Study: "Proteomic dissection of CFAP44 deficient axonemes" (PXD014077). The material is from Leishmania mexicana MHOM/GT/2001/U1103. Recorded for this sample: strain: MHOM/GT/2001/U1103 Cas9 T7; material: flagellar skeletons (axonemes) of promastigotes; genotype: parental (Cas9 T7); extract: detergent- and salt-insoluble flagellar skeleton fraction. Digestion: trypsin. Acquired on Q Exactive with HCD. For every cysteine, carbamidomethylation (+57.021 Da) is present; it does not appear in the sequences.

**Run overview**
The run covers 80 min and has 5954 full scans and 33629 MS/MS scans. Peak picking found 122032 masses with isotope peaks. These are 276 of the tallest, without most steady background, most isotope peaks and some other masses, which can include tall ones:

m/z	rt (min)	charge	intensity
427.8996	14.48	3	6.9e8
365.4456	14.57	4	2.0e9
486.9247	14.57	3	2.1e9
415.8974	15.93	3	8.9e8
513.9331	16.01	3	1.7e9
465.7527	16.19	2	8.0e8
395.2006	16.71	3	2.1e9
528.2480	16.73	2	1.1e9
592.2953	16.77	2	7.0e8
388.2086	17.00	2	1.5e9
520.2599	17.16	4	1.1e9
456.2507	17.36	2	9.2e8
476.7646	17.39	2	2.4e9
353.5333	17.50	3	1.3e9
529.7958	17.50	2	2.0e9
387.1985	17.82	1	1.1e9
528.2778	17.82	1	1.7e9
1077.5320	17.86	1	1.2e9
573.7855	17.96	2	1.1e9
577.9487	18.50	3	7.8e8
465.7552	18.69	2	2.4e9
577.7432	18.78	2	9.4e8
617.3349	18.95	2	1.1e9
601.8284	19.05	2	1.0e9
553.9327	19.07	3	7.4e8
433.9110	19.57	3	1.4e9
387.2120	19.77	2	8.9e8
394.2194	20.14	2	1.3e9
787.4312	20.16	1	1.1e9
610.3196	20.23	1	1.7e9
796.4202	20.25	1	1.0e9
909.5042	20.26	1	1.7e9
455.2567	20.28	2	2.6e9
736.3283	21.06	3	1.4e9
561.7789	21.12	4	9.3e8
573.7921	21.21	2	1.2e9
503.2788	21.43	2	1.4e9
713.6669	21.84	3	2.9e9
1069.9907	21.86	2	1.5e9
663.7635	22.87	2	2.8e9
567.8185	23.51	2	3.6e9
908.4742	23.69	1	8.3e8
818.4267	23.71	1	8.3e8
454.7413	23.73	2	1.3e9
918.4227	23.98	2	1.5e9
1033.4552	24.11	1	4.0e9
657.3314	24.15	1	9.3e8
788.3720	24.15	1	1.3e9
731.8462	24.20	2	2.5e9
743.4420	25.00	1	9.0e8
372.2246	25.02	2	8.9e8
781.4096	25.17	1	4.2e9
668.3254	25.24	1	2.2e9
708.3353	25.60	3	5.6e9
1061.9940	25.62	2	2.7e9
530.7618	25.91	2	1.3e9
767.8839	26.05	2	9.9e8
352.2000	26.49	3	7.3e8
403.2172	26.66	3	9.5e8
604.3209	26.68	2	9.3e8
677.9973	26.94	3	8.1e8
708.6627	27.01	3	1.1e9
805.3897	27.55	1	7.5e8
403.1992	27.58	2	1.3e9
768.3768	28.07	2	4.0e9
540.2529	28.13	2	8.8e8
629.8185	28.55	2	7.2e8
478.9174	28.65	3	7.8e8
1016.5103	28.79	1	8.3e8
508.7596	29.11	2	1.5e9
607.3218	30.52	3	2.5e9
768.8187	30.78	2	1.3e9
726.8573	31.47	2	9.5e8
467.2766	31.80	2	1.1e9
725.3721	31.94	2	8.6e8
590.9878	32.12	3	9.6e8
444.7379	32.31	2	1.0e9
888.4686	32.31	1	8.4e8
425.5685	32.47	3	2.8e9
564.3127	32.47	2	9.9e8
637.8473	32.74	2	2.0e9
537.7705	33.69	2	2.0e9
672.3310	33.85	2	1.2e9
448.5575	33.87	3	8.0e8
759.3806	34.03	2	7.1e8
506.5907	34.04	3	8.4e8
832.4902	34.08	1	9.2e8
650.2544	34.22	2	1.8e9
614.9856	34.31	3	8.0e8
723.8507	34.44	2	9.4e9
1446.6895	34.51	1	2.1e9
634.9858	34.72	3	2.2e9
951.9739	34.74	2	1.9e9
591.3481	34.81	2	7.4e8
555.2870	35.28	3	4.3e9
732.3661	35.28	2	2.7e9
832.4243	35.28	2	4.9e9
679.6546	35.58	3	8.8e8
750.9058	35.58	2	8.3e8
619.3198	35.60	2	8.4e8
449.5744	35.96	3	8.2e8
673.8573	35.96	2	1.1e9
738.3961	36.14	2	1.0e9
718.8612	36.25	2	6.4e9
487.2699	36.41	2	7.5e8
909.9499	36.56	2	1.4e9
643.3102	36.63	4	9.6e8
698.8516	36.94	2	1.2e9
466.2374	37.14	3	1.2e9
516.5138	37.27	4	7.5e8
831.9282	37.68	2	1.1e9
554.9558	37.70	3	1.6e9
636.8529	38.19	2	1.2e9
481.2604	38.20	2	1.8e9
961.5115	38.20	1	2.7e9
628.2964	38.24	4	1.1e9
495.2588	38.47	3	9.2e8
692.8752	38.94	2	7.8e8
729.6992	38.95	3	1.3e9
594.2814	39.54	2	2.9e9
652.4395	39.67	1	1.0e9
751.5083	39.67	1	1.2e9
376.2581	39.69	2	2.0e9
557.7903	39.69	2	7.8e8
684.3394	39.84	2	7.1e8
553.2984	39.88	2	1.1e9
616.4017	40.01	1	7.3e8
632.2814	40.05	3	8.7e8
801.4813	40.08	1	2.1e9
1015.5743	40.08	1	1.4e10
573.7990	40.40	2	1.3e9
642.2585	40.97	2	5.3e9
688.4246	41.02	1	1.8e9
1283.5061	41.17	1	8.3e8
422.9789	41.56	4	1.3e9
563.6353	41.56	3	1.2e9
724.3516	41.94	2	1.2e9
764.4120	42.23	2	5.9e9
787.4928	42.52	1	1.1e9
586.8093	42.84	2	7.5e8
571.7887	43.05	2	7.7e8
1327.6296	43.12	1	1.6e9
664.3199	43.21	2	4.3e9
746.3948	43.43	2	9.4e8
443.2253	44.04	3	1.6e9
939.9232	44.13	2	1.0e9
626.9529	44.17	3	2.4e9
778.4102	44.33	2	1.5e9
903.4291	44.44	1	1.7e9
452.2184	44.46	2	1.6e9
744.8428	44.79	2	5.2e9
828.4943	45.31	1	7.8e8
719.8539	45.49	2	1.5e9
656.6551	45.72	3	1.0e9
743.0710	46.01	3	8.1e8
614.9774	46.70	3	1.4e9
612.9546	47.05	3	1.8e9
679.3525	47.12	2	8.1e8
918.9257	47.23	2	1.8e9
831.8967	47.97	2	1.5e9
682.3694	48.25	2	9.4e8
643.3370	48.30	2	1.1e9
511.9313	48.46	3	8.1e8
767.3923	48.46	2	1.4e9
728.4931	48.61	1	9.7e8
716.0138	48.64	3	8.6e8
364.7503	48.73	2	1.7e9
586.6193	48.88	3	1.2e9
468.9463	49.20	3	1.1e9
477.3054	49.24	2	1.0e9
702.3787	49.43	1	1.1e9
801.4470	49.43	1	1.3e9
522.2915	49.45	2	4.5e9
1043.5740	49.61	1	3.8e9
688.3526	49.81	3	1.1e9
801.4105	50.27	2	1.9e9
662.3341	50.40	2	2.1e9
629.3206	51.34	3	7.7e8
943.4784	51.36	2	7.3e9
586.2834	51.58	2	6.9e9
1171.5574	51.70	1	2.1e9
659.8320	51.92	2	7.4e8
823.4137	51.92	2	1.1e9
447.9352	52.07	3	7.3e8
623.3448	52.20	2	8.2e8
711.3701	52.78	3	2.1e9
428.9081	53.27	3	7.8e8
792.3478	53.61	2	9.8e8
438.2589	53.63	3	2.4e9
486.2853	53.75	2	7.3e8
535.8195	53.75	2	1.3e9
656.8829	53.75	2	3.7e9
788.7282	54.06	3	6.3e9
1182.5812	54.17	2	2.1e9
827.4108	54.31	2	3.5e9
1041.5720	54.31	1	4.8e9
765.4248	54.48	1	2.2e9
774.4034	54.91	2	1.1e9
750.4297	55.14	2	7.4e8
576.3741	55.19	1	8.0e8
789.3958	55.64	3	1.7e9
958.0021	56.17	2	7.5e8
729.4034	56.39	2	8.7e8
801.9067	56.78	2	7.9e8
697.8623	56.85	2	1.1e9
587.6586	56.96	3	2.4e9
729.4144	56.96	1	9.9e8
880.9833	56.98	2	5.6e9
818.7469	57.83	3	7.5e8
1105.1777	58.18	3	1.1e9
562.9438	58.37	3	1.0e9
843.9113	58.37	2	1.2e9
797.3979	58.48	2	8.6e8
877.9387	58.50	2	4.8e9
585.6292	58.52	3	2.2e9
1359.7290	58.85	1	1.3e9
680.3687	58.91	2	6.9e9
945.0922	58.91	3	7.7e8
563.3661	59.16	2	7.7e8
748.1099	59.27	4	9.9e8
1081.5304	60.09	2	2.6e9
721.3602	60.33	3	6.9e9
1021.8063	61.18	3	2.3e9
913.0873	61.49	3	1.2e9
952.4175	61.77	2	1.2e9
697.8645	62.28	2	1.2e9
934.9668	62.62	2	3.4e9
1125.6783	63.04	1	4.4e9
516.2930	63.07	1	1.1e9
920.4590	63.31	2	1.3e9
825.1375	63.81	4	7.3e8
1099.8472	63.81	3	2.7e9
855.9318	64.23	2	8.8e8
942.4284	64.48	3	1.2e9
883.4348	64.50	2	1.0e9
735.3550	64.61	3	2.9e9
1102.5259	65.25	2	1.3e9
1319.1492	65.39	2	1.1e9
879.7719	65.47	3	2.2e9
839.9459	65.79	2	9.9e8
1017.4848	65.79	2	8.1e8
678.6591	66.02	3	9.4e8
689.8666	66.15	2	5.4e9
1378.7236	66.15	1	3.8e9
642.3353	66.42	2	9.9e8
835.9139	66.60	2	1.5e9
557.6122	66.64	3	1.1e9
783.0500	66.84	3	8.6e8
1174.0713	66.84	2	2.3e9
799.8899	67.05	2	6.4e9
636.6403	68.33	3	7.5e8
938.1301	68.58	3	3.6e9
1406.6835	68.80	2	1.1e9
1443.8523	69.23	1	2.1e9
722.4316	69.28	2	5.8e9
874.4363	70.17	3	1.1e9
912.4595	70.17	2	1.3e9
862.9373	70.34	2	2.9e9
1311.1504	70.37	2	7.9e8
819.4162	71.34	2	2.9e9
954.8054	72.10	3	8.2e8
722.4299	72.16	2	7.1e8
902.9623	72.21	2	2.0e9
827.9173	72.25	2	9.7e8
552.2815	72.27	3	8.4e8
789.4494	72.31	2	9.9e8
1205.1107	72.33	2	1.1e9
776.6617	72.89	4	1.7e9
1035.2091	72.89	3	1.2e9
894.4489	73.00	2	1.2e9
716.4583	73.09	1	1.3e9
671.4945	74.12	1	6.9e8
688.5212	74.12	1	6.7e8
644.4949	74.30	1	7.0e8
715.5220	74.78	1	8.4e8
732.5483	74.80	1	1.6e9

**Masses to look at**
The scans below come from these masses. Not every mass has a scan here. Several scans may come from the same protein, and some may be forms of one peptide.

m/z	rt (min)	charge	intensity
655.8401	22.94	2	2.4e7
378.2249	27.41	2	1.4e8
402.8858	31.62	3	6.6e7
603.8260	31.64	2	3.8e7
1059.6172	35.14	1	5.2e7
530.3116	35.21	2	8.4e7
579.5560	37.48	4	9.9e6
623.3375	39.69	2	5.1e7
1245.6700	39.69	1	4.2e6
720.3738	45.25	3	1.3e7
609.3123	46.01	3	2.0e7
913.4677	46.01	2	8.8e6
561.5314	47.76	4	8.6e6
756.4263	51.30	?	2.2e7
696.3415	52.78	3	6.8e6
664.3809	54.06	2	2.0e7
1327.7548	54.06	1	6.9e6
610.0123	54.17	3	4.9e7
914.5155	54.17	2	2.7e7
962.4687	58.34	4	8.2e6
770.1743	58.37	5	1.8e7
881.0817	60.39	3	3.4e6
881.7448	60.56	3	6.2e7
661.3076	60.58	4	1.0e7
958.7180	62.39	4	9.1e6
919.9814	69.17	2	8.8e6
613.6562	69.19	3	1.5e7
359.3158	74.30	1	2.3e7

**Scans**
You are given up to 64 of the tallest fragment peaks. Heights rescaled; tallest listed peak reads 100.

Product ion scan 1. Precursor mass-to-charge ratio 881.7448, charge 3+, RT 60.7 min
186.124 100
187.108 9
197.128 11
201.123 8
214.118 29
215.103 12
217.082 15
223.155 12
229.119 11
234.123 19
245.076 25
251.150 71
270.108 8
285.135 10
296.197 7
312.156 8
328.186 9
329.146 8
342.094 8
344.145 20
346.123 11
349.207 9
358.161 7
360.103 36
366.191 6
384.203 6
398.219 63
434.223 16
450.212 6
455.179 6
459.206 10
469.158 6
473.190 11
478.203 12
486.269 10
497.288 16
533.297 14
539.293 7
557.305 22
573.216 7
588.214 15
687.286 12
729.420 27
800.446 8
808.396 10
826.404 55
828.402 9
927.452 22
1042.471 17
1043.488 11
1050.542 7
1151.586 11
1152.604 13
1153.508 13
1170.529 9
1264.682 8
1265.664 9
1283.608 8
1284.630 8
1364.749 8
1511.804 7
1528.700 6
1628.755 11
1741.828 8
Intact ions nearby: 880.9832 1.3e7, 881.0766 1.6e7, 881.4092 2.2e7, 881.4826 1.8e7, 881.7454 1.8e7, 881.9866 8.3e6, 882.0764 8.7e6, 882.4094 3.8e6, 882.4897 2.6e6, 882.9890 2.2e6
Annotated peaks: 349.207 (y3) | 486.269 (y4) | 557.305 (y5) | 826.404 (y8) | 927.452 (y9) | 1042.471 (y10) | 1170.529 (y11) | 1283.608 (y12) | 1628.755 (y15) | 1741.828 (y16) | 214.118 (b2) | 329.146 (b3) | 573.216 (b5) | 539.293 (y5-H2O) | 808.396 (y8-H2O) | 1153.508 (y11-NH3) | 186.124 (a2) | 270.108 (PGD internal) | 328.186 (IDV internal) | 342.094 (DED-H2O internal) | 344.145 (VDE internal) | 346.123 (TDE internal) | 358.161 (EDI internal) | 360.103 (DED internal) | 459.206 (LTDE internal) | 473.190 (DEDI internal) | 478.203 (PGDAH internal)
Putative IDs: {"NVDEDIDVLTDELQDTPGDAHTTK via the M+2 peak": "99%"}
Protein: Leucine rich repeat protein (LMXM_28_1990, E9B018)

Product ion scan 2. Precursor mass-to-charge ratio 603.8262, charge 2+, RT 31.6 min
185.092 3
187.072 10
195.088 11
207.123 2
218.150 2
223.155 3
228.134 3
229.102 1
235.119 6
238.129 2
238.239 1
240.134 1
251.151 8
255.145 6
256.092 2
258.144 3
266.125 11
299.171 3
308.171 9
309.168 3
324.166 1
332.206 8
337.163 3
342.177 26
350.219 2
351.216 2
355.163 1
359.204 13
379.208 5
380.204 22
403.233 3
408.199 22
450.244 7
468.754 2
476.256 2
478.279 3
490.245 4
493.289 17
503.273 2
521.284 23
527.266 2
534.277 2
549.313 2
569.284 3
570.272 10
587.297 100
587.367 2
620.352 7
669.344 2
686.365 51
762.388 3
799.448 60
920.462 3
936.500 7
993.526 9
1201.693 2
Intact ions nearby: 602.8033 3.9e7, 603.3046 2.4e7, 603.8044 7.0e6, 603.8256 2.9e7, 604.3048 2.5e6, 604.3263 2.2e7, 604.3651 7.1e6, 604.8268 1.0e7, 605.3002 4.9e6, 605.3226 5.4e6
Annotated peaks: 359.204 (y3) | 490.245 (y4) | 587.297 (y5) | 686.365 (y6) | 799.448 (y7) | 936.500 (y8) | 468.754 (y8^2) | 993.526 (y9) | 408.199 (b5) | 521.284 (b6) | 620.352 (b7) | 342.177 (y3-NH3) | 569.284 (y5-H2O) | 570.272 (y5-NH3) | 669.344 (y6-NH3) | 503.273 (b6-H2O) | 380.204 (a5) | 493.289 (a6) | 185.092 (PS internal) | 195.088 (GH internal) | 223.155 (HL-CO internal) | 229.102 (PM internal) | 251.151 (HL internal) | 266.125 (AGH internal) | 308.171 (GHL internal) | 337.163 (AAGH internal) | 350.219 (HLV internal) | 379.208 (AGHL internal)
Putative IDs: {"AAAGHLVPMPSR": "99%"}
Protein: Leucine rich repeat protein (LMXM_28_1990, E9B018)

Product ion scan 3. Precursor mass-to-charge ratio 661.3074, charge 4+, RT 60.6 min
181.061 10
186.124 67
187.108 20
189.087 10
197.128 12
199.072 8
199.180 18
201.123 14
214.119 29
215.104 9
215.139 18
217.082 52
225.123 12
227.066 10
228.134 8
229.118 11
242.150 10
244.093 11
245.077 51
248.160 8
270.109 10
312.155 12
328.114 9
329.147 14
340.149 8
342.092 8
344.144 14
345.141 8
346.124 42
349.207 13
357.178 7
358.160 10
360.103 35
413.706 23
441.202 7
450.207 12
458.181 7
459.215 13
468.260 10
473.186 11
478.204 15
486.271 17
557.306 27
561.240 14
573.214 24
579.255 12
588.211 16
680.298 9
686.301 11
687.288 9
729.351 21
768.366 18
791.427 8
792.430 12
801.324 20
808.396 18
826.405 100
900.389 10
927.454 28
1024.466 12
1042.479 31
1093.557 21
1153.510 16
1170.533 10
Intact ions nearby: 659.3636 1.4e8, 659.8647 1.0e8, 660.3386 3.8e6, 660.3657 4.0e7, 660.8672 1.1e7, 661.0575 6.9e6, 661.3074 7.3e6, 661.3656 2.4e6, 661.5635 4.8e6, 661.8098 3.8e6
Annotated peaks: 248.160 (y2) | 349.207 (y3) | 486.271 (y4) | 557.306 (y5) | 729.351 (y7) | 826.405 (y8) | 413.706 (y8^2) | 927.454 (y9) | 1042.479 (y10) | 1170.533 (y11) | 214.119 (b2) | 329.147 (b3) | 573.214 (b5) | 686.301 (b6) | 801.324 (b7) | 900.389 (b8) | 468.260 (y4-H2O) | 808.396 (y8-H2O) | 1024.466 (y10-H2O) | 1153.510 (y11-NH3) | 186.124 (a2) | 187.108 (VD-CO internal) | 189.087 (TD-CO internal) | 197.128 (LT-H2O internal) | 199.072 (TD-H2O internal) | 201.123 (DI-CO internal) | 215.104 (VD internal) | 215.139 (LT internal) | 217.082 (TD internal) | 227.066 (DE-H2O internal) | 229.118 (DI internal) | 242.150 (LQ internal) | 244.093 (QD internal) | 245.077 (DE internal) | 270.109 (PGD internal) | 328.114 (TDE-H2O internal) | 340.149 (EDI-H2O internal) | 342.092 (DED-H2O internal) | 344.144 (VDE internal) | 345.141 (QDT internal) | 346.124 (TDE internal) | 357.178 (LQD internal) | 358.160 (EDI internal) | 360.103 (DED internal) | 473.186 (DEDI internal) | 478.204 (PGDAH internal) | 579.255 (PGDAHT internal)
Putative IDs: {"NVDEDIDVLTDELQDTPGDAHTTK via the M+1 peak": "98%"}
Protein: Leucine rich repeat protein (LMXM_28_1990, E9B018)

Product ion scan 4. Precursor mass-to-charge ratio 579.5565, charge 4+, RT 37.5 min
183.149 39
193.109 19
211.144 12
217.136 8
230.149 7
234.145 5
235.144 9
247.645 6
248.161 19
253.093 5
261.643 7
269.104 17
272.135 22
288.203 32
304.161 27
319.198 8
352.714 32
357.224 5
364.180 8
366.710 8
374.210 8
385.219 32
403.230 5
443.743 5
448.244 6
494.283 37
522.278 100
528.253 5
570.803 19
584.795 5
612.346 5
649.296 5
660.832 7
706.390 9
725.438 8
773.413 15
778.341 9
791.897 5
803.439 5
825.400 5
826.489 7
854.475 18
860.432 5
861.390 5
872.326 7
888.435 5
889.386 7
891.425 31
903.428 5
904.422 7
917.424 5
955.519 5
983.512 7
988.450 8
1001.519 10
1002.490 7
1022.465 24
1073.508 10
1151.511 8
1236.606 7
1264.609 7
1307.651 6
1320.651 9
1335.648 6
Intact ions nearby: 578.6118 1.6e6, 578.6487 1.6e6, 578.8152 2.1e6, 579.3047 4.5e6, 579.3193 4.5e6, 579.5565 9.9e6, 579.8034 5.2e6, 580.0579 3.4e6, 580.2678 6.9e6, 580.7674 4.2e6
Annotated peaks: 248.161 (y2) | 319.198 (y3) | 1320.651 (y12) | 660.832 (y12^2) | 791.897 (y14^2) | 272.135 (b2) | 385.219 (b3) | 522.278 (b4) | 261.643 (b4^2) | 366.710 (b6^2) | 448.244 (b7^2) | 860.432 (b15^2) | 230.149 (y2-H2O) | 357.224 (a3) | 494.283 (a4) | 374.210 (PIY internal)
Putative IDs: {"RDLHPIYVGPNDRDAYLATK via the M+1 peak": "90%"}
Protein: Leucine rich repeat protein (LMXM_28_1990, E9B018)

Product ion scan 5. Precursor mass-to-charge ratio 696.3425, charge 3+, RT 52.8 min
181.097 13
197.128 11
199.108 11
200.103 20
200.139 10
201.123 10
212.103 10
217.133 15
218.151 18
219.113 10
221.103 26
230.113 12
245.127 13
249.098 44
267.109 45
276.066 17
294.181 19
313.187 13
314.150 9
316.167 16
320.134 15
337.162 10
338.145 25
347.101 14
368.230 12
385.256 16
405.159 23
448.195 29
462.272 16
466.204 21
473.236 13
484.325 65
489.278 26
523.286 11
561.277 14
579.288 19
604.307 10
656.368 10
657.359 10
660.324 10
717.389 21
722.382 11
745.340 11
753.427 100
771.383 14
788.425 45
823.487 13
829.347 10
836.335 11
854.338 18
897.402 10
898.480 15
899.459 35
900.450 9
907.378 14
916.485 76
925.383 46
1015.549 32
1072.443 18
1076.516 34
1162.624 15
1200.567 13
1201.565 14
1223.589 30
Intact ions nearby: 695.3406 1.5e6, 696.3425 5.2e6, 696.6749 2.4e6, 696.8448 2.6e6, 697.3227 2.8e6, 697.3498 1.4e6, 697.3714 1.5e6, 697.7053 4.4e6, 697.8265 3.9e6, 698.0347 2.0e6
Annotated peaks: 218.151 (y2) | 489.278 (y4) | 604.307 (y5) | 717.389 (y6) | 788.425 (y7) | 916.485 (y8) | 1015.549 (y9) | 1162.624 (y10) | 267.109 (b2) | 338.145 (b3) | 466.204 (b4) | 579.288 (b5) | 854.338 (b7) | 925.383 (b8) | 1072.443 (b9) | 200.139 (y2-H2O) | 201.123 (y2-NH3) | 898.480 (y8-H2O) | 899.459 (y8-NH3) | 249.098 (b2-H2O) | 320.134 (b3-H2O) | 448.195 (b4-H2O) | 561.277 (b5-H2O) | 836.335 (b7-H2O) | 907.378 (b8-H2O) | 200.103 (AQ internal) | 219.113 (AF internal) | 276.066 (CD internal) | 313.187 (AQI internal) | 337.162 (HAQ internal) | 347.101 (CDA internal)
Putative IDs: {"EHAQICDAFVQALDRDAK": "90%"}
Protein: Leucine rich repeat protein (LMXM_28_1990, E9B018)

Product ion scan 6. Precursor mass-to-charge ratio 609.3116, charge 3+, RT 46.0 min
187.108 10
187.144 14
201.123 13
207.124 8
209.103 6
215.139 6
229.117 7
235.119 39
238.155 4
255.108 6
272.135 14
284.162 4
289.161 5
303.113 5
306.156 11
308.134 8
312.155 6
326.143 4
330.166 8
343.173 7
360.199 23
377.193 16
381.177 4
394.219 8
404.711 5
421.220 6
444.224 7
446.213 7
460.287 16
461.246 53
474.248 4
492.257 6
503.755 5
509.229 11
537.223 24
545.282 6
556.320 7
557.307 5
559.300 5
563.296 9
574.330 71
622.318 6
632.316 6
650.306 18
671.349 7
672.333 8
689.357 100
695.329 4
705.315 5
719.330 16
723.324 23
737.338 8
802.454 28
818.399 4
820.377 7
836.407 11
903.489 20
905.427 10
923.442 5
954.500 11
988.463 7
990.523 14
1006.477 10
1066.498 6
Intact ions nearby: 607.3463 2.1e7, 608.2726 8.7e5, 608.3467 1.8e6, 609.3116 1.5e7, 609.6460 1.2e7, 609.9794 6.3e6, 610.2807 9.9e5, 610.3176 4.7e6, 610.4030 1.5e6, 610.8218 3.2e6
Annotated peaks: 289.161 (y2) | 360.199 (y3) | 461.246 (y4) | 574.330 (y5) | 689.357 (y6) | 903.489 (y8) | 990.523 (y9) | 632.316 (y11^2) | 187.108 (b2) | 284.162 (b3) | 421.220 (b4) | 492.257 (b5) | 563.296 (b6) | 723.324 (b7) | 836.407 (b8) | 923.442 (b9) | 272.135 (y2-NH3) | 343.173 (y3-NH3) | 444.224 (y4-NH3) | 556.320 (y5-H2O) | 557.307 (y5-NH3) | 671.349 (y6-H2O) | 672.333 (y6-NH3) | 474.248 (b5-H2O) | 545.282 (b6-H2O) | 705.315 (b7-H2O) | 818.399 (b8-H2O) | 905.427 (b9-H2O) | 1006.477 (b10-H2O) | 695.329 (a7) | 187.144 (TL-CO internal) | 201.123 (LS internal) | 207.124 (PH-CO internal) | 209.103 (HA internal) | 215.139 (TL internal) | 229.117 (LD internal) | 235.119 (PH internal) | 303.113 (AAC internal) | 306.156 (PHA internal) | 312.155 (TLD-H2O internal) | 330.166 (TLD internal) | 377.193 (PHAA internal) | 537.223 (PHAAC internal) | 650.306 (PHAACL internal)
Putative IDs: {"SVPHAACLSTLDLTANR": "99%"}
Protein: Leucine rich repeat protein (LMXM_28_1990, E9B018)

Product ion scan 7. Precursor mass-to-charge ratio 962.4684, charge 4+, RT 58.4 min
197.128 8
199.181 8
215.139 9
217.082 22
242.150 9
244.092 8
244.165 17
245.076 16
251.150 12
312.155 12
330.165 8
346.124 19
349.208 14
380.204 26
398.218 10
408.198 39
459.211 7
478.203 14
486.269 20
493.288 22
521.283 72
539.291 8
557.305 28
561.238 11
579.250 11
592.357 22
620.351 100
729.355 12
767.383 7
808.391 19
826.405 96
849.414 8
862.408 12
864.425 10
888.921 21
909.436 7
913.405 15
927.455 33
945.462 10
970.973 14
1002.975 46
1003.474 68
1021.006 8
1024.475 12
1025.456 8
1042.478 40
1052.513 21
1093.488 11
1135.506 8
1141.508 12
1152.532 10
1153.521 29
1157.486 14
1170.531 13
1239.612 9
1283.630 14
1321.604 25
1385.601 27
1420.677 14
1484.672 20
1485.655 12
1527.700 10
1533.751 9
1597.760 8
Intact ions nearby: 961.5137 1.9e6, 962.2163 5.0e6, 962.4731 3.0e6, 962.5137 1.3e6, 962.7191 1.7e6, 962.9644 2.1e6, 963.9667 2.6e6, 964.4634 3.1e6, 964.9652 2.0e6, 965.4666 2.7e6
Annotated peaks: 349.208 (y3) | 486.269 (y4) | 557.305 (y5) | 729.355 (y7) | 826.405 (y8) | 927.455 (y9) | 1042.478 (y10) | 1170.531 (y11) | 1283.630 (y12) | 1527.700 (y14) | 408.198 (b5) | 521.283 (b6) | 620.351 (b7) | 888.921 (b17^2) | 945.462 (b18^2) | 1002.975 (b19^2) | 1052.513 (b20^2) | 539.291 (y5-H2O) | 808.391 (y8-H2O) | 909.436 (y9-H2O) | 1024.475 (y10-H2O) | 1025.456 (y10-NH3) | 1152.532 (y11-H2O) | 1153.521 (y11-NH3) | 862.408 (y16-H2O^2) | 380.204 (a5) | 493.288 (a6) | 592.357 (a7) | 197.128 (VP internal) | 215.139 (LT internal) | 217.082 (TD internal) | 242.150 (LQ internal) | 244.092 (QD internal) | 245.076 (DE internal) | 251.150 (HL internal) | 312.155 (LTD-H2O internal) | 330.165 (LTD internal) | 346.124 (TDE internal) | 459.211 (LTDE internal) | 478.203 (PGDAH internal) | 579.250 (PGDAHT internal) | 1003.474 (b19^2 isotope)
Putative IDs: {"AAAGHLVPM[+15.9949]PSRNVDEDIDVLTDELQDTPGDAHTTK via the M+2 peak": "99%"}
Protein: Leucine rich repeat protein (LMXM_28_1990, E9B018)

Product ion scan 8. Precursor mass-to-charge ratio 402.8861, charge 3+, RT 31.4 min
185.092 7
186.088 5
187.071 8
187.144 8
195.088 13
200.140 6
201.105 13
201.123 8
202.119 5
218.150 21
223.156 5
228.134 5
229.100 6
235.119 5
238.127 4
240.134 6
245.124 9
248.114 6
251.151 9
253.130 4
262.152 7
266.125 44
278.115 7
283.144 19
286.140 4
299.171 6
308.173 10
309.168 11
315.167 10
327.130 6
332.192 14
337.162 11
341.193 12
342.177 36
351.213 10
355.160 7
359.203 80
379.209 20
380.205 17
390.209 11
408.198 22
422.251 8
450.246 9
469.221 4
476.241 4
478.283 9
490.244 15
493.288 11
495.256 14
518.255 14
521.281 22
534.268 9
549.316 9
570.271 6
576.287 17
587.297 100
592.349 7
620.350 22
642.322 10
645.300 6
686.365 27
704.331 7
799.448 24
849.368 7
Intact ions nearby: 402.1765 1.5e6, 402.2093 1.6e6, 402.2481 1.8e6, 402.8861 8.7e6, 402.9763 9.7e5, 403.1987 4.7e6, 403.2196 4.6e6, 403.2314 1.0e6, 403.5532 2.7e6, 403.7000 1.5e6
The same neutral mass as scan 2, in a different charge state and at about the same time. The peaks in common include that scan's b5, b6, b7, y3, y4, y5, y6 and y7.
Annotated peaks: 262.152 (y2) | 359.203 (y3) | 490.244 (y4) | 587.297 (y5) | 686.365 (y6) | 799.448 (y7) | 379.209 (y11^3) | 408.198 (b5) | 521.281 (b6) | 620.350 (b7) | 245.124 (y2-NH3) | 341.193 (y3-H2O) | 342.177 (y3-NH3) | 570.271 (y5-NH3) | 253.130 (b4-H2O) | 380.205 (a5) | 493.288 (a6) | 185.092 (PS internal) | 195.088 (GH internal) | 201.105 (PM-CO internal) | 223.156 (HL-CO internal) | 229.100 (PM internal) | 251.151 (HL internal) | 266.125 (AGH internal) | 308.173 (GHL internal) | 337.162 (AAGH internal)
Putative IDs: {"AAAGHLVPMPSR": "99%"}
Protein: Leucine rich repeat protein (LMXM_28_1990, E9B018)

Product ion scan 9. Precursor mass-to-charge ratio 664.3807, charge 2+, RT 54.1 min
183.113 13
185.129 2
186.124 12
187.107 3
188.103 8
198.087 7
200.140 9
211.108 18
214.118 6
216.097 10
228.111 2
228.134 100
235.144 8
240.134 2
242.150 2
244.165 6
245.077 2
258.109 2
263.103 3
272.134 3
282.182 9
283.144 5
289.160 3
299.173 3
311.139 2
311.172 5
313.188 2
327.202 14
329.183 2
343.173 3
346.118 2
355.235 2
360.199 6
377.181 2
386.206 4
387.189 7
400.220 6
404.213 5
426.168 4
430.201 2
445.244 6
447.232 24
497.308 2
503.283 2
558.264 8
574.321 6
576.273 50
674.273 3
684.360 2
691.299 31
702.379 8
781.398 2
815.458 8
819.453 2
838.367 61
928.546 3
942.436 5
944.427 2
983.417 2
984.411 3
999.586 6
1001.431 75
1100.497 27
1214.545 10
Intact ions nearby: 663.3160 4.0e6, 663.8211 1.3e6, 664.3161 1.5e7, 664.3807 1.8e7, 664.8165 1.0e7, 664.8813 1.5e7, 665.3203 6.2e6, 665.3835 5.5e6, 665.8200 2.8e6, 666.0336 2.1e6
Annotated peaks: 404.213 (y3) | 503.283 (y4) | 574.321 (y5) | 702.379 (y6) | 815.458 (y7) | 928.546 (y8) | 999.586 (y9) | 216.097 (b2) | 329.183 (b3) | 400.220 (b4) | 386.206 (y3-H2O) | 387.189 (y3-NH3) | 684.360 (y6-H2O) | 198.087 (b2-H2O) | 311.172 (b3-H2O) | 188.103 (a2)
Putative IDs: {"NTLALIQAVQEK": "90%"}
Protein: Leucine rich repeat protein (LMXM_28_1990, E9B018)
Likely interfering peptide: INVYFDESAGGR [z=2] - 228.134 (b2) | 289.160 (y3) | 327.202 (b3) | 360.199 (y4) | 447.232 (y5) | 576.273 (y6) | 691.299 (y7) | 838.367 (y8) | 1001.431 (y9) | 1100.497 (y10) | 1214.545 (y11)

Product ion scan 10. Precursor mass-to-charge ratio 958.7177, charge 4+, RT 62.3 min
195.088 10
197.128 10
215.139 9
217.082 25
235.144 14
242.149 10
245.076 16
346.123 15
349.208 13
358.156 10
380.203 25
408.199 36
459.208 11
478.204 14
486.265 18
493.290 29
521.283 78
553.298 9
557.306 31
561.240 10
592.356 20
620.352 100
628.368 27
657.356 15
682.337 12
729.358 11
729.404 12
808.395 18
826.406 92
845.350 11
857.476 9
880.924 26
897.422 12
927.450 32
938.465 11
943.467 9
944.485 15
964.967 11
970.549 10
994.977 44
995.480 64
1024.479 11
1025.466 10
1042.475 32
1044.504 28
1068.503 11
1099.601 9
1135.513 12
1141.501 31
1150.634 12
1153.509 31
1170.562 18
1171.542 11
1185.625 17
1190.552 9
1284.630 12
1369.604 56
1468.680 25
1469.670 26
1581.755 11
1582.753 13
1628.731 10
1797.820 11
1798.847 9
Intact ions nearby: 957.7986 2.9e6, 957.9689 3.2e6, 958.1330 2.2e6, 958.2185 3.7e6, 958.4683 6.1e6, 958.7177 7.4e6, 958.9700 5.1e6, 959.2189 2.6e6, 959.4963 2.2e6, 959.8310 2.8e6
Annotated peaks: 349.208 (y3) | 486.265 (y4) | 557.306 (y5) | 729.358 (y7) | 826.406 (y8) | 927.450 (y9) | 1042.475 (y10) | 1628.731 (y15) | 408.199 (b5) | 521.283 (b6) | 620.352 (b7) | 880.924 (b17^2) | 994.977 (b19^2) | 1044.504 (b20^2) | 808.395 (y8-H2O) | 1024.479 (y10-H2O) | 1025.466 (y10-NH3) | 1153.509 (y11-NH3) | 380.203 (a5) | 493.290 (a6) | 592.356 (a7) | 195.088 (GH internal) | 197.128 (VP internal) | 215.139 (LT internal) | 217.082 (TD internal) | 242.149 (LQ internal) | 245.076 (DE internal) | 346.123 (TDE internal) | 459.208 (LTDE internal) | 478.204 (PGDAH internal) | 995.480 (b19^2 isotope)
Putative IDs: {"AAAGHLVPMPSRNVDEDIDVLTDELQDTPGDAHTTK via the M+3 peak": "90%"}
Protein: Leucine rich repeat protein (LMXM_28_1990, E9B018)

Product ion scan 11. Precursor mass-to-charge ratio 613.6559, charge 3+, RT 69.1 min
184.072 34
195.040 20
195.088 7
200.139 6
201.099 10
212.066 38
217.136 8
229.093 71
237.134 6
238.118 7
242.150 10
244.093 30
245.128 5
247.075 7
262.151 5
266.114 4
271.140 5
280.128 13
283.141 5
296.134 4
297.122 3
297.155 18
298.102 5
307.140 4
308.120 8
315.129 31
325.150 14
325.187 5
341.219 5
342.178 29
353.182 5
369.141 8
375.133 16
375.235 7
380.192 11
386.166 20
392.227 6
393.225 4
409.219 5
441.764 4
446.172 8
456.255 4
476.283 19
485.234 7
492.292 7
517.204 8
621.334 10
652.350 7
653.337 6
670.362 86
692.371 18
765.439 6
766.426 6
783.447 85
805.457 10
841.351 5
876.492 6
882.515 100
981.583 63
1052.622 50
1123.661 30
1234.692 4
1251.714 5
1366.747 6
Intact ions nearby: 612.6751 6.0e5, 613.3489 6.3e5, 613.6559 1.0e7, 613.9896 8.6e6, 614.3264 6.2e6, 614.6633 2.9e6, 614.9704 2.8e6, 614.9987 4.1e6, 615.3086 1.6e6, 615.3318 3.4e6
Annotated peaks: 262.151 (y2) | 375.235 (y3) | 476.283 (y4) | 670.362 (y6) | 783.447 (y7) | 392.227 (y7^2) | 882.515 (y8) | 441.764 (y8^2) | 981.583 (y9) | 1052.622 (y10) | 1123.661 (y11) | 1251.714 (y12) | 1366.747 (y13) | 229.093 (b2) | 342.178 (b3) | 245.128 (y2-NH3) | 652.350 (y6-H2O) | 653.337 (y6-NH3) | 765.439 (y7-H2O) | 766.426 (y7-NH3) | 1234.692 (y12-NH3) | 212.066 (b2-NH3) | 325.150 (b3-NH3) | 841.351 (b8-NH3) | 201.099 (a2) | 195.088 (GH internal) | 242.150 (AAV internal) | 244.093 (DQ internal) | 247.075 (MD internal) | 271.140 (QAA internal) | 296.134 (GHT internal) | 315.129 (DQA internal) | 341.219 (AAVV internal) | 375.133 (MDQ internal) | 386.166 (DQAA internal) | 409.219 (IGHT internal) | 446.172 (MDQA internal)
Putative IDs: {"NNLMDQAAVVIGHTLSR": "99%"}
Protein: Leucine rich repeat protein (LMXM_28_1990, E9B018)

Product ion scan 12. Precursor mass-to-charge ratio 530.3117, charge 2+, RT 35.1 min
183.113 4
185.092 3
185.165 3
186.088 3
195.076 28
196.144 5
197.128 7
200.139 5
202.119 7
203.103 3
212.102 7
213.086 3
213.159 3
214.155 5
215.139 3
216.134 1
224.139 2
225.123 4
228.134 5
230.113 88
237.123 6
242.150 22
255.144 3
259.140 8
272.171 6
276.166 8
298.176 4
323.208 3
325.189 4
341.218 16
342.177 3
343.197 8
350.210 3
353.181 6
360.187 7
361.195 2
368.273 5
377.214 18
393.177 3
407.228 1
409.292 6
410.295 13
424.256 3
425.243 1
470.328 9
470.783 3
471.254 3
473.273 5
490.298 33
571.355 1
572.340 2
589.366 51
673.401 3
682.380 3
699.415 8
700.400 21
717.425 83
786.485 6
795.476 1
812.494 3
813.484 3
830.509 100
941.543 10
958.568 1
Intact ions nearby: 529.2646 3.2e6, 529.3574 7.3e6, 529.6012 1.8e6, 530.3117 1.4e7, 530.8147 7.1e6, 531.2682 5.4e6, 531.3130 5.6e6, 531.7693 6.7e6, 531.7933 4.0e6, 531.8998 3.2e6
Annotated peaks: 276.166 (y2) | 377.214 (y3) | 490.298 (y4) | 589.366 (y5) | 717.425 (y6) | 830.509 (y7) | 958.568 (y8) | 230.113 (b2) | 343.197 (b3) | 471.254 (b4) | 259.140 (y2-NH3) | 360.187 (y3-NH3) | 473.273 (y4-NH3) | 571.355 (y5-H2O) | 572.340 (y5-NH3) | 699.415 (y6-H2O) | 700.400 (y6-NH3) | 350.210 (y6-H2O^2) | 812.494 (y7-H2O) | 813.484 (y7-NH3) | 941.543 (y8-NH3) | 470.783 (y8-H2O^2) | 212.102 (b2-H2O) | 213.086 (b2-NH3) | 325.189 (b3-H2O) | 202.119 (a2) | 185.092 (TT-H2O internal) | 185.165 (VL-CO internal) | 197.128 (LT-H2O internal) | 200.139 (QV-CO internal) | 203.103 (TT internal) | 213.159 (VL internal) | 214.155 (QI-CO internal) | 215.139 (LT internal) | 228.134 (QV internal) | 242.150 (QI internal) | 341.218 (IQV internal)
Putative IDs: {"TQIQVLTTR": "99%"}
Protein: Leucine rich repeat protein (LMXM_28_1990, E9B018)

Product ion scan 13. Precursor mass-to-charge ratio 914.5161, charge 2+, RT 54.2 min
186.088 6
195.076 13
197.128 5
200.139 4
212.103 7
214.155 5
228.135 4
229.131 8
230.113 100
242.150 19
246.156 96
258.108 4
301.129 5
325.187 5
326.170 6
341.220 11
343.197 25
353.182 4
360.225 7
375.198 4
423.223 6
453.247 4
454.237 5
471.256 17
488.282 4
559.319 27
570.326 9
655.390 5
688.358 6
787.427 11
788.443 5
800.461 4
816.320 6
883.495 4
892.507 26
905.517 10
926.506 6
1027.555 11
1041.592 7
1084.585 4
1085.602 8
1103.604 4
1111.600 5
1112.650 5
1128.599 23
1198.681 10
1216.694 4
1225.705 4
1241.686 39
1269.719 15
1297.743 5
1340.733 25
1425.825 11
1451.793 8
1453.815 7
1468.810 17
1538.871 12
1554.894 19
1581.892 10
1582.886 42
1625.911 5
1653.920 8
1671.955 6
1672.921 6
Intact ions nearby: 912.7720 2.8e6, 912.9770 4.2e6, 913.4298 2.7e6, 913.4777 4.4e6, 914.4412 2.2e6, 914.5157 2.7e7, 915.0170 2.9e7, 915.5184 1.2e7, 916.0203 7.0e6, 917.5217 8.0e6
Compared with scan 12, the neutral mass is about 768.41 Da heavier. Recurring here: scan 12's b2, b3 and b4.
Annotated peaks: 246.156 (y2) | 375.198 (y3) | 488.282 (y4) | 559.319 (y5) | 688.358 (y6) | 787.427 (y7) | 230.113 (b2) | 343.197 (b3) | 471.256 (b4) | 570.326 (b5) | 1041.592 (b9) | 1269.719 (b11) | 1340.733 (b12) | 1453.815 (b13) | 1582.886 (b14) | 1653.920 (b15) | 229.131 (y2-NH3) | 926.506 (y8-NH3) | 1027.555 (y9-NH3) | 1128.599 (y10-NH3) | 1241.686 (y11-NH3) | 1468.810 (y13-NH3) | 1581.892 (y14-NH3) | 212.103 (b2-H2O) | 325.187 (b3-H2O) | 326.170 (b3-NH3) | 453.247 (b4-H2O) | 454.237 (b4-NH3) | 1625.911 (a15) | 905.517 (p-H2O^2) | 200.139 (QV-CO internal) | 214.155 (QI-CO internal) | 228.135 (QV internal) | 242.150 (QI internal) | 341.220 (IQV internal)
Putative IDs: {"TQIQVLTTRVEALEAR": "99%"}
Protein: Leucine rich repeat protein (LMXM_28_1990, E9B018)

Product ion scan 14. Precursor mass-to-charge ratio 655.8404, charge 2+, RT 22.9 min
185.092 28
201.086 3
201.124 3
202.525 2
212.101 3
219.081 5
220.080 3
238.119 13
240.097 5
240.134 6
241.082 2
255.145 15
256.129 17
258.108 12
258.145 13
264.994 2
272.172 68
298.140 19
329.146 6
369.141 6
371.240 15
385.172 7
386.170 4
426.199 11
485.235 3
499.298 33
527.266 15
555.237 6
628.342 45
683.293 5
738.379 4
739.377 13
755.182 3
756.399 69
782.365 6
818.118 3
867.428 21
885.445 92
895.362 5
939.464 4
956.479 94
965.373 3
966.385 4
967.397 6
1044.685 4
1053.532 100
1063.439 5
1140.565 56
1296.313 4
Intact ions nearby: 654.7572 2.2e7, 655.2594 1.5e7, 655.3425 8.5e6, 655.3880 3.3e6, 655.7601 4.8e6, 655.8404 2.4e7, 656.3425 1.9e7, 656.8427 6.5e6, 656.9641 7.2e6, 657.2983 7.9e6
Annotated peaks: 272.172 (y2) | 371.240 (y3) | 499.298 (y4) | 628.342 (y5) | 756.399 (y6) | 885.445 (y7) | 956.479 (y8) | 1053.532 (y9) | 527.266 (y9^2) | 1140.565 (y10) | 258.145 (b3) | 255.145 (y2-NH3) | 739.377 (y6-NH3) | 867.428 (y7-H2O) | 240.134 (b3-H2O) | 185.092 (SP internal) | 201.086 (AE internal) | 238.119 (SPA-H2O internal) | 240.097 (EQ-H2O internal) | 256.129 (SPA internal) | 258.108 (EQ internal) | 298.140 (PAE internal) | 329.146 (AEQ internal) | 385.172 (SPAE internal) | 386.170 (QEQ internal) | 426.199 (PAEQ internal) | 485.235 (QEQV internal) | 555.237 (PAEQE internal)
Putative IDs: {"AVSPAEQEQVPR": "99%"}
Protein: Leucine rich repeat protein (LMXM_28_1990, E9B018)

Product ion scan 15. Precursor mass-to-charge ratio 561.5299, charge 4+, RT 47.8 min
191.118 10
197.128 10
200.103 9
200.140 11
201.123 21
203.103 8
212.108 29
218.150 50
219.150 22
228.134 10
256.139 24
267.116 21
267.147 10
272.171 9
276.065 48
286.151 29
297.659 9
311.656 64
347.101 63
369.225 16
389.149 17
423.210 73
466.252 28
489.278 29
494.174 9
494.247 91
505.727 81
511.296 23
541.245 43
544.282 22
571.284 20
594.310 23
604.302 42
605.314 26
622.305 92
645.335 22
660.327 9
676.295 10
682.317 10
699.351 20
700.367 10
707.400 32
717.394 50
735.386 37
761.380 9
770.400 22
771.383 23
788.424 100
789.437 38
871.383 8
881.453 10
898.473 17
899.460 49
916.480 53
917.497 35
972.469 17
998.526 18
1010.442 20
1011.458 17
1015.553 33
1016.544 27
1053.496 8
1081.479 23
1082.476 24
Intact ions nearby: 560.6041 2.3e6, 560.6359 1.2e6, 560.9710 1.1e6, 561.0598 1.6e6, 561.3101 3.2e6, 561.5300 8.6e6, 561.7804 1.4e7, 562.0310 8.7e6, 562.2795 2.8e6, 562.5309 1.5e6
Compared with scan 5, the neutral mass is about 156.08 Da heavier. Recurring here: scan 5's y2, y4, y5, y6, y7, y8 and y9. Moved by the same mass: scan 5's b4 to 622.305 (b5 here), b5 to 735.386 (b6 here), b7 to 1010.442 (b8 here), b8 to 1081.479 (b9 here).
Annotated peaks: 218.150 (y2) | 489.278 (y4) | 604.302 (y5) | 717.394 (y6) | 788.424 (y7) | 916.480 (y8) | 1015.553 (y9) | 286.151 (b2) | 423.210 (b3) | 212.108 (b3^2) | 494.247 (b4) | 622.305 (b5) | 311.656 (b5^2) | 735.386 (b6) | 1010.442 (b8) | 505.727 (b8^2) | 1081.479 (b9) | 541.245 (b9^2) | 200.140 (y2-H2O) | 201.123 (y2-NH3) | 700.367 (y6-NH3) | 898.473 (y8-H2O) | 899.460 (y8-NH3) | 998.526 (y9-NH3) | 203.103 (b3-H2O^2) | 466.252 (a4) | 594.310 (a5) | 200.103 (AQ internal) | 228.134 (VQ internal) | 276.065 (CD internal) | 347.101 (CDA internal) | 389.149 (ICD internal) | 494.174 (CDAF internal) | 1082.476 (b9 isotope)
Putative IDs: {"REHAQICDAFVQALDRDAK": "99%"}
Protein: Leucine rich repeat protein (LMXM_28_1990, E9B018)

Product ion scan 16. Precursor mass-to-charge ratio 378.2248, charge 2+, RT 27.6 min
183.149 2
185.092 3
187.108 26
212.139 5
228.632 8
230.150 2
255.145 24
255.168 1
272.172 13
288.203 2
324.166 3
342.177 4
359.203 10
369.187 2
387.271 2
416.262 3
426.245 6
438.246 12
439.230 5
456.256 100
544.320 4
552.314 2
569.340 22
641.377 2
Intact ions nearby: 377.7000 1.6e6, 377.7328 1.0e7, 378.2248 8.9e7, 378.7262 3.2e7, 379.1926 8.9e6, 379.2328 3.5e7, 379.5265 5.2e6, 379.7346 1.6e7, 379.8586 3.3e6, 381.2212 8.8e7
Annotated peaks: nothing assigned
Putative IDs: unidentified

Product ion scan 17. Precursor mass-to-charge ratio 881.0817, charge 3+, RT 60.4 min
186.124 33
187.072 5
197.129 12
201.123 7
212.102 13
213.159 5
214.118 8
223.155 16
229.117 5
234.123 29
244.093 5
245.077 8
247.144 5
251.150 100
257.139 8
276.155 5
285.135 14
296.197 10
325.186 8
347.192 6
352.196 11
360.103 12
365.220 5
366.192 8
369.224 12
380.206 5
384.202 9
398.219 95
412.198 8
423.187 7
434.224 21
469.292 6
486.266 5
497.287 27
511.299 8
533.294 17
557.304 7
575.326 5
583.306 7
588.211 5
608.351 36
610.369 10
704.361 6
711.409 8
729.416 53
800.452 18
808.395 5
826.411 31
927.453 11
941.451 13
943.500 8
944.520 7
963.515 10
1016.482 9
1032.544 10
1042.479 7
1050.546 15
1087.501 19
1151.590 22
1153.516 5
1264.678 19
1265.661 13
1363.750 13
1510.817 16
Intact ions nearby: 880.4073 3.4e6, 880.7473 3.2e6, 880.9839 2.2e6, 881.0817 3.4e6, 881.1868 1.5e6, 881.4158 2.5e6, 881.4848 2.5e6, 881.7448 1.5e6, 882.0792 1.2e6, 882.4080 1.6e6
Annotated peaks: 486.266 (y4) | 557.304 (y5) | 826.411 (y8) | 927.453 (y9) | 1042.479 (y10) | 214.118 (b2) | 808.395 (y8-H2O) | 1153.516 (y11-NH3) | 186.124 (a2)
Putative IDs: {"NVDEDIDVLTDELQDTPGDAHTTK": "90%"}
Protein: Leucine rich repeat protein (LMXM_28_1990, E9B018)
Likely interfering peptide: IHFVLTSYAPVVSAEK [z=2] - 251.150 (b2) | 276.155 (y2) | 347.192 (y3) | 398.219 (b3) | 434.224 (y4) | 497.287 (b4) | 533.294 (y5) | 610.369 (b5) | 729.416 (y7) | 800.452 (y8) | 963.515 (y9) | 1032.544 (b9) | 1050.546 (y10) | 1151.590 (y11) | 1264.678 (y12) | 1363.750 (y13) | 1510.817 (y14)

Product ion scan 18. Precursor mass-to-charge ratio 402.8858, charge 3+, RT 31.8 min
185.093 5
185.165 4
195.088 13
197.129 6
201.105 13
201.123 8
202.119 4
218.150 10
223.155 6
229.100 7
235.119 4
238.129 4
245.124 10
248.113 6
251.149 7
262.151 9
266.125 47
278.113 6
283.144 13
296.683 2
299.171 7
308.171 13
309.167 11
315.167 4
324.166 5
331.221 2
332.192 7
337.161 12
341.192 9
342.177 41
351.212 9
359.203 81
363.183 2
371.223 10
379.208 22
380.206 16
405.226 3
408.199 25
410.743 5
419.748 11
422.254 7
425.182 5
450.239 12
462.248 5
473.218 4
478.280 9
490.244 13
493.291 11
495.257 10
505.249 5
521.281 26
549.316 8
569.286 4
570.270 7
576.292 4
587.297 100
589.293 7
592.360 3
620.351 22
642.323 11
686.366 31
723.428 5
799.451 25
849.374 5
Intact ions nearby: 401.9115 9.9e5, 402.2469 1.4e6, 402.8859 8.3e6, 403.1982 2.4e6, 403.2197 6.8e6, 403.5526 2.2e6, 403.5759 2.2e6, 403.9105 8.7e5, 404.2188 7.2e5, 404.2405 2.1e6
The same precursor as scan 8 and at about the same time. Recurring here: that scan's b7, y2, y3, y4, y5, y6, y7 and y11^3.
Annotated peaks: 262.151 (y2) | 359.203 (y3) | 490.244 (y4) | 587.297 (y5) | 686.366 (y6) | 799.451 (y7) | 379.208 (y11^3) | 408.199 (b5) | 521.281 (b6) | 620.351 (b7) | 245.124 (y2-NH3) | 341.192 (y3-H2O) | 342.177 (y3-NH3) | 473.218 (y4-NH3) | 569.286 (y5-H2O) | 570.270 (y5-NH3) | 380.206 (a5) | 493.291 (a6) | 592.360 (a7) | 185.093 (PS internal) | 195.088 (GH internal) | 197.129 (VP internal) | 201.105 (PM-CO internal) | 223.155 (HL-CO internal) | 229.100 (PM internal) | 251.149 (HL internal) | 266.125 (AGH internal) | 308.171 (GHL internal) | 337.161 (AAGH internal)
Putative IDs: {"AAAGHLVPMPSR": "99%"}
Protein: Leucine rich repeat protein (LMXM_28_1990, E9B018)

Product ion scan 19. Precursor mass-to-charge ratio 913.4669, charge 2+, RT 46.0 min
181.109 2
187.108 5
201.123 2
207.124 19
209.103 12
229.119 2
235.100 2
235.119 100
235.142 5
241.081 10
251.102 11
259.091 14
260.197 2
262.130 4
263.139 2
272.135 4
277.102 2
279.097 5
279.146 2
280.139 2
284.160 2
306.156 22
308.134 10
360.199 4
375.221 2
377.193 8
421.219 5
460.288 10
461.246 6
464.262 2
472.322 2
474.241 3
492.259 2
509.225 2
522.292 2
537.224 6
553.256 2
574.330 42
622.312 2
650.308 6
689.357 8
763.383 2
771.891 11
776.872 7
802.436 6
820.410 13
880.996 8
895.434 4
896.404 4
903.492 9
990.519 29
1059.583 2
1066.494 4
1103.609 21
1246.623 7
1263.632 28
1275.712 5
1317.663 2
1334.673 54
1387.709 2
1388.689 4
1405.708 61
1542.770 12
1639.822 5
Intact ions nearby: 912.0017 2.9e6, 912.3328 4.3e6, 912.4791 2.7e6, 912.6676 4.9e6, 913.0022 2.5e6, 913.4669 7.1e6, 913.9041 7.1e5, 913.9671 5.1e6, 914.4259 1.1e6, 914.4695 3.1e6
The same neutral mass as scan 6, at another charge and at about the same time. Shared peaks include that scan's b4, b5, y3, y4, y5, y6, y8 and y9.
Annotated peaks: 360.199 (y3) | 461.246 (y4) | 574.330 (y5) | 689.357 (y6) | 802.436 (y7) | 903.492 (y8) | 990.519 (y9) | 1103.609 (y10) | 1263.632 (y11) | 1334.673 (y12) | 1405.708 (y13) | 1542.770 (y14) | 771.891 (y14^2) | 1639.822 (y15) | 820.410 (y15^2) | 187.108 (b2) | 284.160 (b3) | 421.219 (b4) | 492.259 (b5) | 272.135 (y2-NH3) | 1246.623 (y11-NH3) | 1387.709 (y13-H2O) | 1388.689 (y13-NH3) | 763.383 (y14-NH3^2) | 474.241 (b5-H2O) | 464.262 (a5) | 181.109 (HA-CO internal) | 201.123 (LS internal) | 207.124 (PH-CO internal) | 209.103 (HA internal) | 229.119 (LD internal) | 235.119 (PH internal) | 280.139 (HAA internal) | 306.156 (PHA internal) | 377.193 (PHAA internal) | 537.224 (PHAAC internal) | 650.308 (PHAACL internal)
Putative IDs: {"SVPHAACLSTLDLTANR": "99%"}
Protein: Leucine rich repeat protein (LMXM_28_1990, E9B018)

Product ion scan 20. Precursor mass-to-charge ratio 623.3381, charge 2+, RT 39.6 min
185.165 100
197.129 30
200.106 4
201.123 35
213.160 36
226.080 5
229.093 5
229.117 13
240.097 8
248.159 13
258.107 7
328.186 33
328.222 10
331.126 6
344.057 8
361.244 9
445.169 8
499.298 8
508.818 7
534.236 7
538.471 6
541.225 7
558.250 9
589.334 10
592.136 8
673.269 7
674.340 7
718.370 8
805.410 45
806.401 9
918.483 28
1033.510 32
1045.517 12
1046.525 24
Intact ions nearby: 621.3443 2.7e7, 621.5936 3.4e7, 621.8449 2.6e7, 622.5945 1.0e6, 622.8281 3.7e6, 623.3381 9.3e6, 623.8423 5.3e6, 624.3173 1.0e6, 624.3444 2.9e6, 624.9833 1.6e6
Annotated peaks: 248.159 (y2) | 361.244 (y3) | 589.334 (y5) | 718.370 (y6) | 805.410 (y7) | 918.483 (y8) | 1033.510 (y9) | 213.160 (b2) | 328.186 (b3) | 185.165 (a2) | 201.123 (LS internal) | 229.093 (NN internal) | 229.117 (LD internal) | 331.126 (SEN internal) | 445.169 (SENN internal)
Putative IDs: {"VLDLSENNITK": "99%"}
Protein: Leucine rich repeat protein (LMXM_28_1990, E9B018)

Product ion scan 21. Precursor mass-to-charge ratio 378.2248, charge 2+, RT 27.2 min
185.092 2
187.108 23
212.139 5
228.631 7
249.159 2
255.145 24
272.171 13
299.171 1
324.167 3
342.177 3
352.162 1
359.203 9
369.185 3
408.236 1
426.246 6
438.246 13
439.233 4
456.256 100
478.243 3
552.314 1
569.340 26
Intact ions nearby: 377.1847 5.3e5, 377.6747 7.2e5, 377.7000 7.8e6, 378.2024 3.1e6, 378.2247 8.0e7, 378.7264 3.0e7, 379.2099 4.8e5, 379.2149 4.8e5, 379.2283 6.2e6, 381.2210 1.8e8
Annotated peaks: nothing assigned
Putative IDs: no confident match

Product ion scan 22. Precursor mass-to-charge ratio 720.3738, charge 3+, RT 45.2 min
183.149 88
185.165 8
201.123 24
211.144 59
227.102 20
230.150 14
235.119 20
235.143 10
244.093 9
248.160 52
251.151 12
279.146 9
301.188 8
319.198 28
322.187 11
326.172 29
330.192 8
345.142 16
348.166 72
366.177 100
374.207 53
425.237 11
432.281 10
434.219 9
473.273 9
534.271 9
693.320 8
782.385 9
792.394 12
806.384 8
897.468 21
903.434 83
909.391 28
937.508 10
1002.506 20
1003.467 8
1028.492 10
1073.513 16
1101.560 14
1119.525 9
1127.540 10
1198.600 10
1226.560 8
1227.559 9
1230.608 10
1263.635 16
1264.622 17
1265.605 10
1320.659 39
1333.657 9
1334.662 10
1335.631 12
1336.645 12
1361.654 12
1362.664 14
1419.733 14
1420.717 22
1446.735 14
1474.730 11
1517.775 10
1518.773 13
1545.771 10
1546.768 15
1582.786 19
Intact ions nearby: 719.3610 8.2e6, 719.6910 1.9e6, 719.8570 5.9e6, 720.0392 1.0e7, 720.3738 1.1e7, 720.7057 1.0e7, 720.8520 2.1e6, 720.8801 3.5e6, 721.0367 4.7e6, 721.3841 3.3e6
Annotated peaks: 248.160 (y2) | 319.198 (y3) | 432.281 (y4) | 937.508 (y8) | 1263.635 (y11) | 1320.659 (y12) | 1419.733 (y13) | 1582.786 (y14) | 366.177 (b3) | 782.385 (b14^2) | 230.150 (y2-H2O) | 301.188 (y3-H2O) | 348.166 (b3-H2O) | 201.123 (a2) | 374.207 (PIY internal) | 473.273 (PIYV internal)
Putative IDs: {"DLHPIYVGPNDRDAYLATK via the M+1 peak": "99%"}
Protein: Leucine rich repeat protein (LMXM_28_1990, E9B018)

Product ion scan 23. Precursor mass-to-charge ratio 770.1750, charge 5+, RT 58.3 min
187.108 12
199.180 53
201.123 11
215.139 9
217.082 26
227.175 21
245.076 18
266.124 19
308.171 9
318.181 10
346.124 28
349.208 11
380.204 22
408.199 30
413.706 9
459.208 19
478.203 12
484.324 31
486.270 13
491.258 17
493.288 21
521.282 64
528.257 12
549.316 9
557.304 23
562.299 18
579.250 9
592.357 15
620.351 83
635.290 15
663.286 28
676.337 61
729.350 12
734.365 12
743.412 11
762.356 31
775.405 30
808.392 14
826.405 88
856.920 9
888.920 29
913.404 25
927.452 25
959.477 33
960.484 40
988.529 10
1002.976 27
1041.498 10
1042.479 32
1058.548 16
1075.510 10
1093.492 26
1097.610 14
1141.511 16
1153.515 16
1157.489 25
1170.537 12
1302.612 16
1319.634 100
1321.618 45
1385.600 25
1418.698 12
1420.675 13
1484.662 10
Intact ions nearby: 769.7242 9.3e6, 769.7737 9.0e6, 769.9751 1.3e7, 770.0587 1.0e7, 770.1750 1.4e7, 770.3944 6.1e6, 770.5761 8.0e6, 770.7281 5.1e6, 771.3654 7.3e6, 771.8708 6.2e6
Annotated peaks: 349.208 (y3) | 486.270 (y4) | 557.304 (y5) | 729.350 (y7) | 826.405 (y8) | 413.706 (y8^2) | 927.452 (y9) | 1042.479 (y10) | 1170.537 (y11) | 408.199 (b5) | 521.282 (b6) | 620.351 (b7) | 888.920 (b17^2) | 1002.976 (b19^2) | 808.392 (y8-H2O) | 1153.515 (y11-NH3) | 380.204 (a5) | 493.288 (a6) | 592.357 (a7) | 266.124 (AGH internal) | 308.171 (GHL internal) | 346.124 (TDE internal) | 459.208 (LTDE internal) | 478.203 (PGDAH internal) | 579.250 (PGDAHT internal)
Putative IDs: {"AAAGHLVPM[+15.9949]PSRNVDEDIDVLTDELQDTPGDAHTTK via the M+2 peak": "90%"}
Protein: Leucine rich repeat protein (LMXM_28_1990, E9B018)

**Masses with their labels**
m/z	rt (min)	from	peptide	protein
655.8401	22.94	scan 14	AVSPAEQEQVPR	Leucine rich repeat protein (E9B018)
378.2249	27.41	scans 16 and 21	unassigned	-
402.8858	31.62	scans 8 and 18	AAAGHLVPMPSR	Leucine rich repeat protein (E9B018)
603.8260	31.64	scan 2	AAAGHLVPMPSR	Leucine rich repeat protein (E9B018)
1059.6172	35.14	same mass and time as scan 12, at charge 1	TQIQVLTTR	Leucine rich repeat protein (E9B018)
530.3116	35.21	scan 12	TQIQVLTTR	Leucine rich repeat protein (E9B018)
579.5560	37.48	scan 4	RDLHPIYVGPNDRDAYLATK via the M+1 peak	Leucine rich repeat protein (E9B018)
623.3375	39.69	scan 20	VLDLSENNITK	Leucine rich repeat protein (E9B018)
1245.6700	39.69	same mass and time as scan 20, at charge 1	VLDLSENNITK	Leucine rich repeat protein (E9B018)
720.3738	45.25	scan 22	DLHPIYVGPNDRDAYLATK via the M+1 peak	Leucine rich repeat protein (E9B018)
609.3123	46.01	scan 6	SVPHAACLSTLDLTANR	Leucine rich repeat protein (E9B018)
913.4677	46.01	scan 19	SVPHAACLSTLDLTANR	Leucine rich repeat protein (E9B018)
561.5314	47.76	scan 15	REHAQICDAFVQALDRDAK	Leucine rich repeat protein (E9B018)
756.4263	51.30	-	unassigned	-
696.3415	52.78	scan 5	EHAQICDAFVQALDRDAK	Leucine rich repeat protein (E9B018)
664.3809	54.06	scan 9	NTLALIQAVQEK	Leucine rich repeat protein (E9B018)
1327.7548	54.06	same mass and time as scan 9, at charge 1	NTLALIQAVQEK	Leucine rich repeat protein (E9B018)
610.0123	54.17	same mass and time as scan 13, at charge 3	TQIQVLTTRVEALEAR	Leucine rich repeat protein (E9B018)
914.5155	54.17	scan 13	TQIQVLTTRVEALEAR	Leucine rich repeat protein (E9B018)
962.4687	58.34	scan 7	AAAGHLVPM[+15.9949]PSRNVDEDIDVLTDELQDTPGDAHTTK via the M+2 peak	Leucine rich repeat protein (E9B018)
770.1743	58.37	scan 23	AAAGHLVPM[+15.9949]PSRNVDEDIDVLTDELQDTPGDAHTTK via the M+2 peak	Leucine rich repeat protein (E9B018)
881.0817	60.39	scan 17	NVDEDIDVLTDELQDTPGDAHTTK	Leucine rich repeat protein (E9B018)
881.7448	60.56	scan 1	NVDEDIDVLTDELQDTPGDAHTTK via the M+2 peak	Leucine rich repeat protein (E9B018)
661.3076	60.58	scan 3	NVDEDIDVLTDELQDTPGDAHTTK via the M+1 peak	Leucine rich repeat protein (E9B018)
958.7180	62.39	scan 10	AAAGHLVPMPSRNVDEDIDVLTDELQDTPGDAHTTK via the M+3 peak	Leucine rich repeat protein (E9B018)
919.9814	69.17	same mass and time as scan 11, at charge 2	NNLMDQAAVVIGHTLSR	Leucine rich repeat protein (E9B018)
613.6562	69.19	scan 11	NNLMDQAAVVIGHTLSR	Leucine rich repeat protein (E9B018)
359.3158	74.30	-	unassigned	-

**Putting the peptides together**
- Scans 1, 2, 3, 4, 5, 6, 7, 8, 9, 10, 11, 12, 13, 14, 15, 17, 18, 19, 20, 22 and 23: 14 peptides of Leucine rich repeat protein (LMXM_28_1990, E9B018). These scans cover residues 18-36, 105-121, 128-138, 204-220, 310-321, 351-370, 433-444, 504-539 and 557-572 of its 753 residues.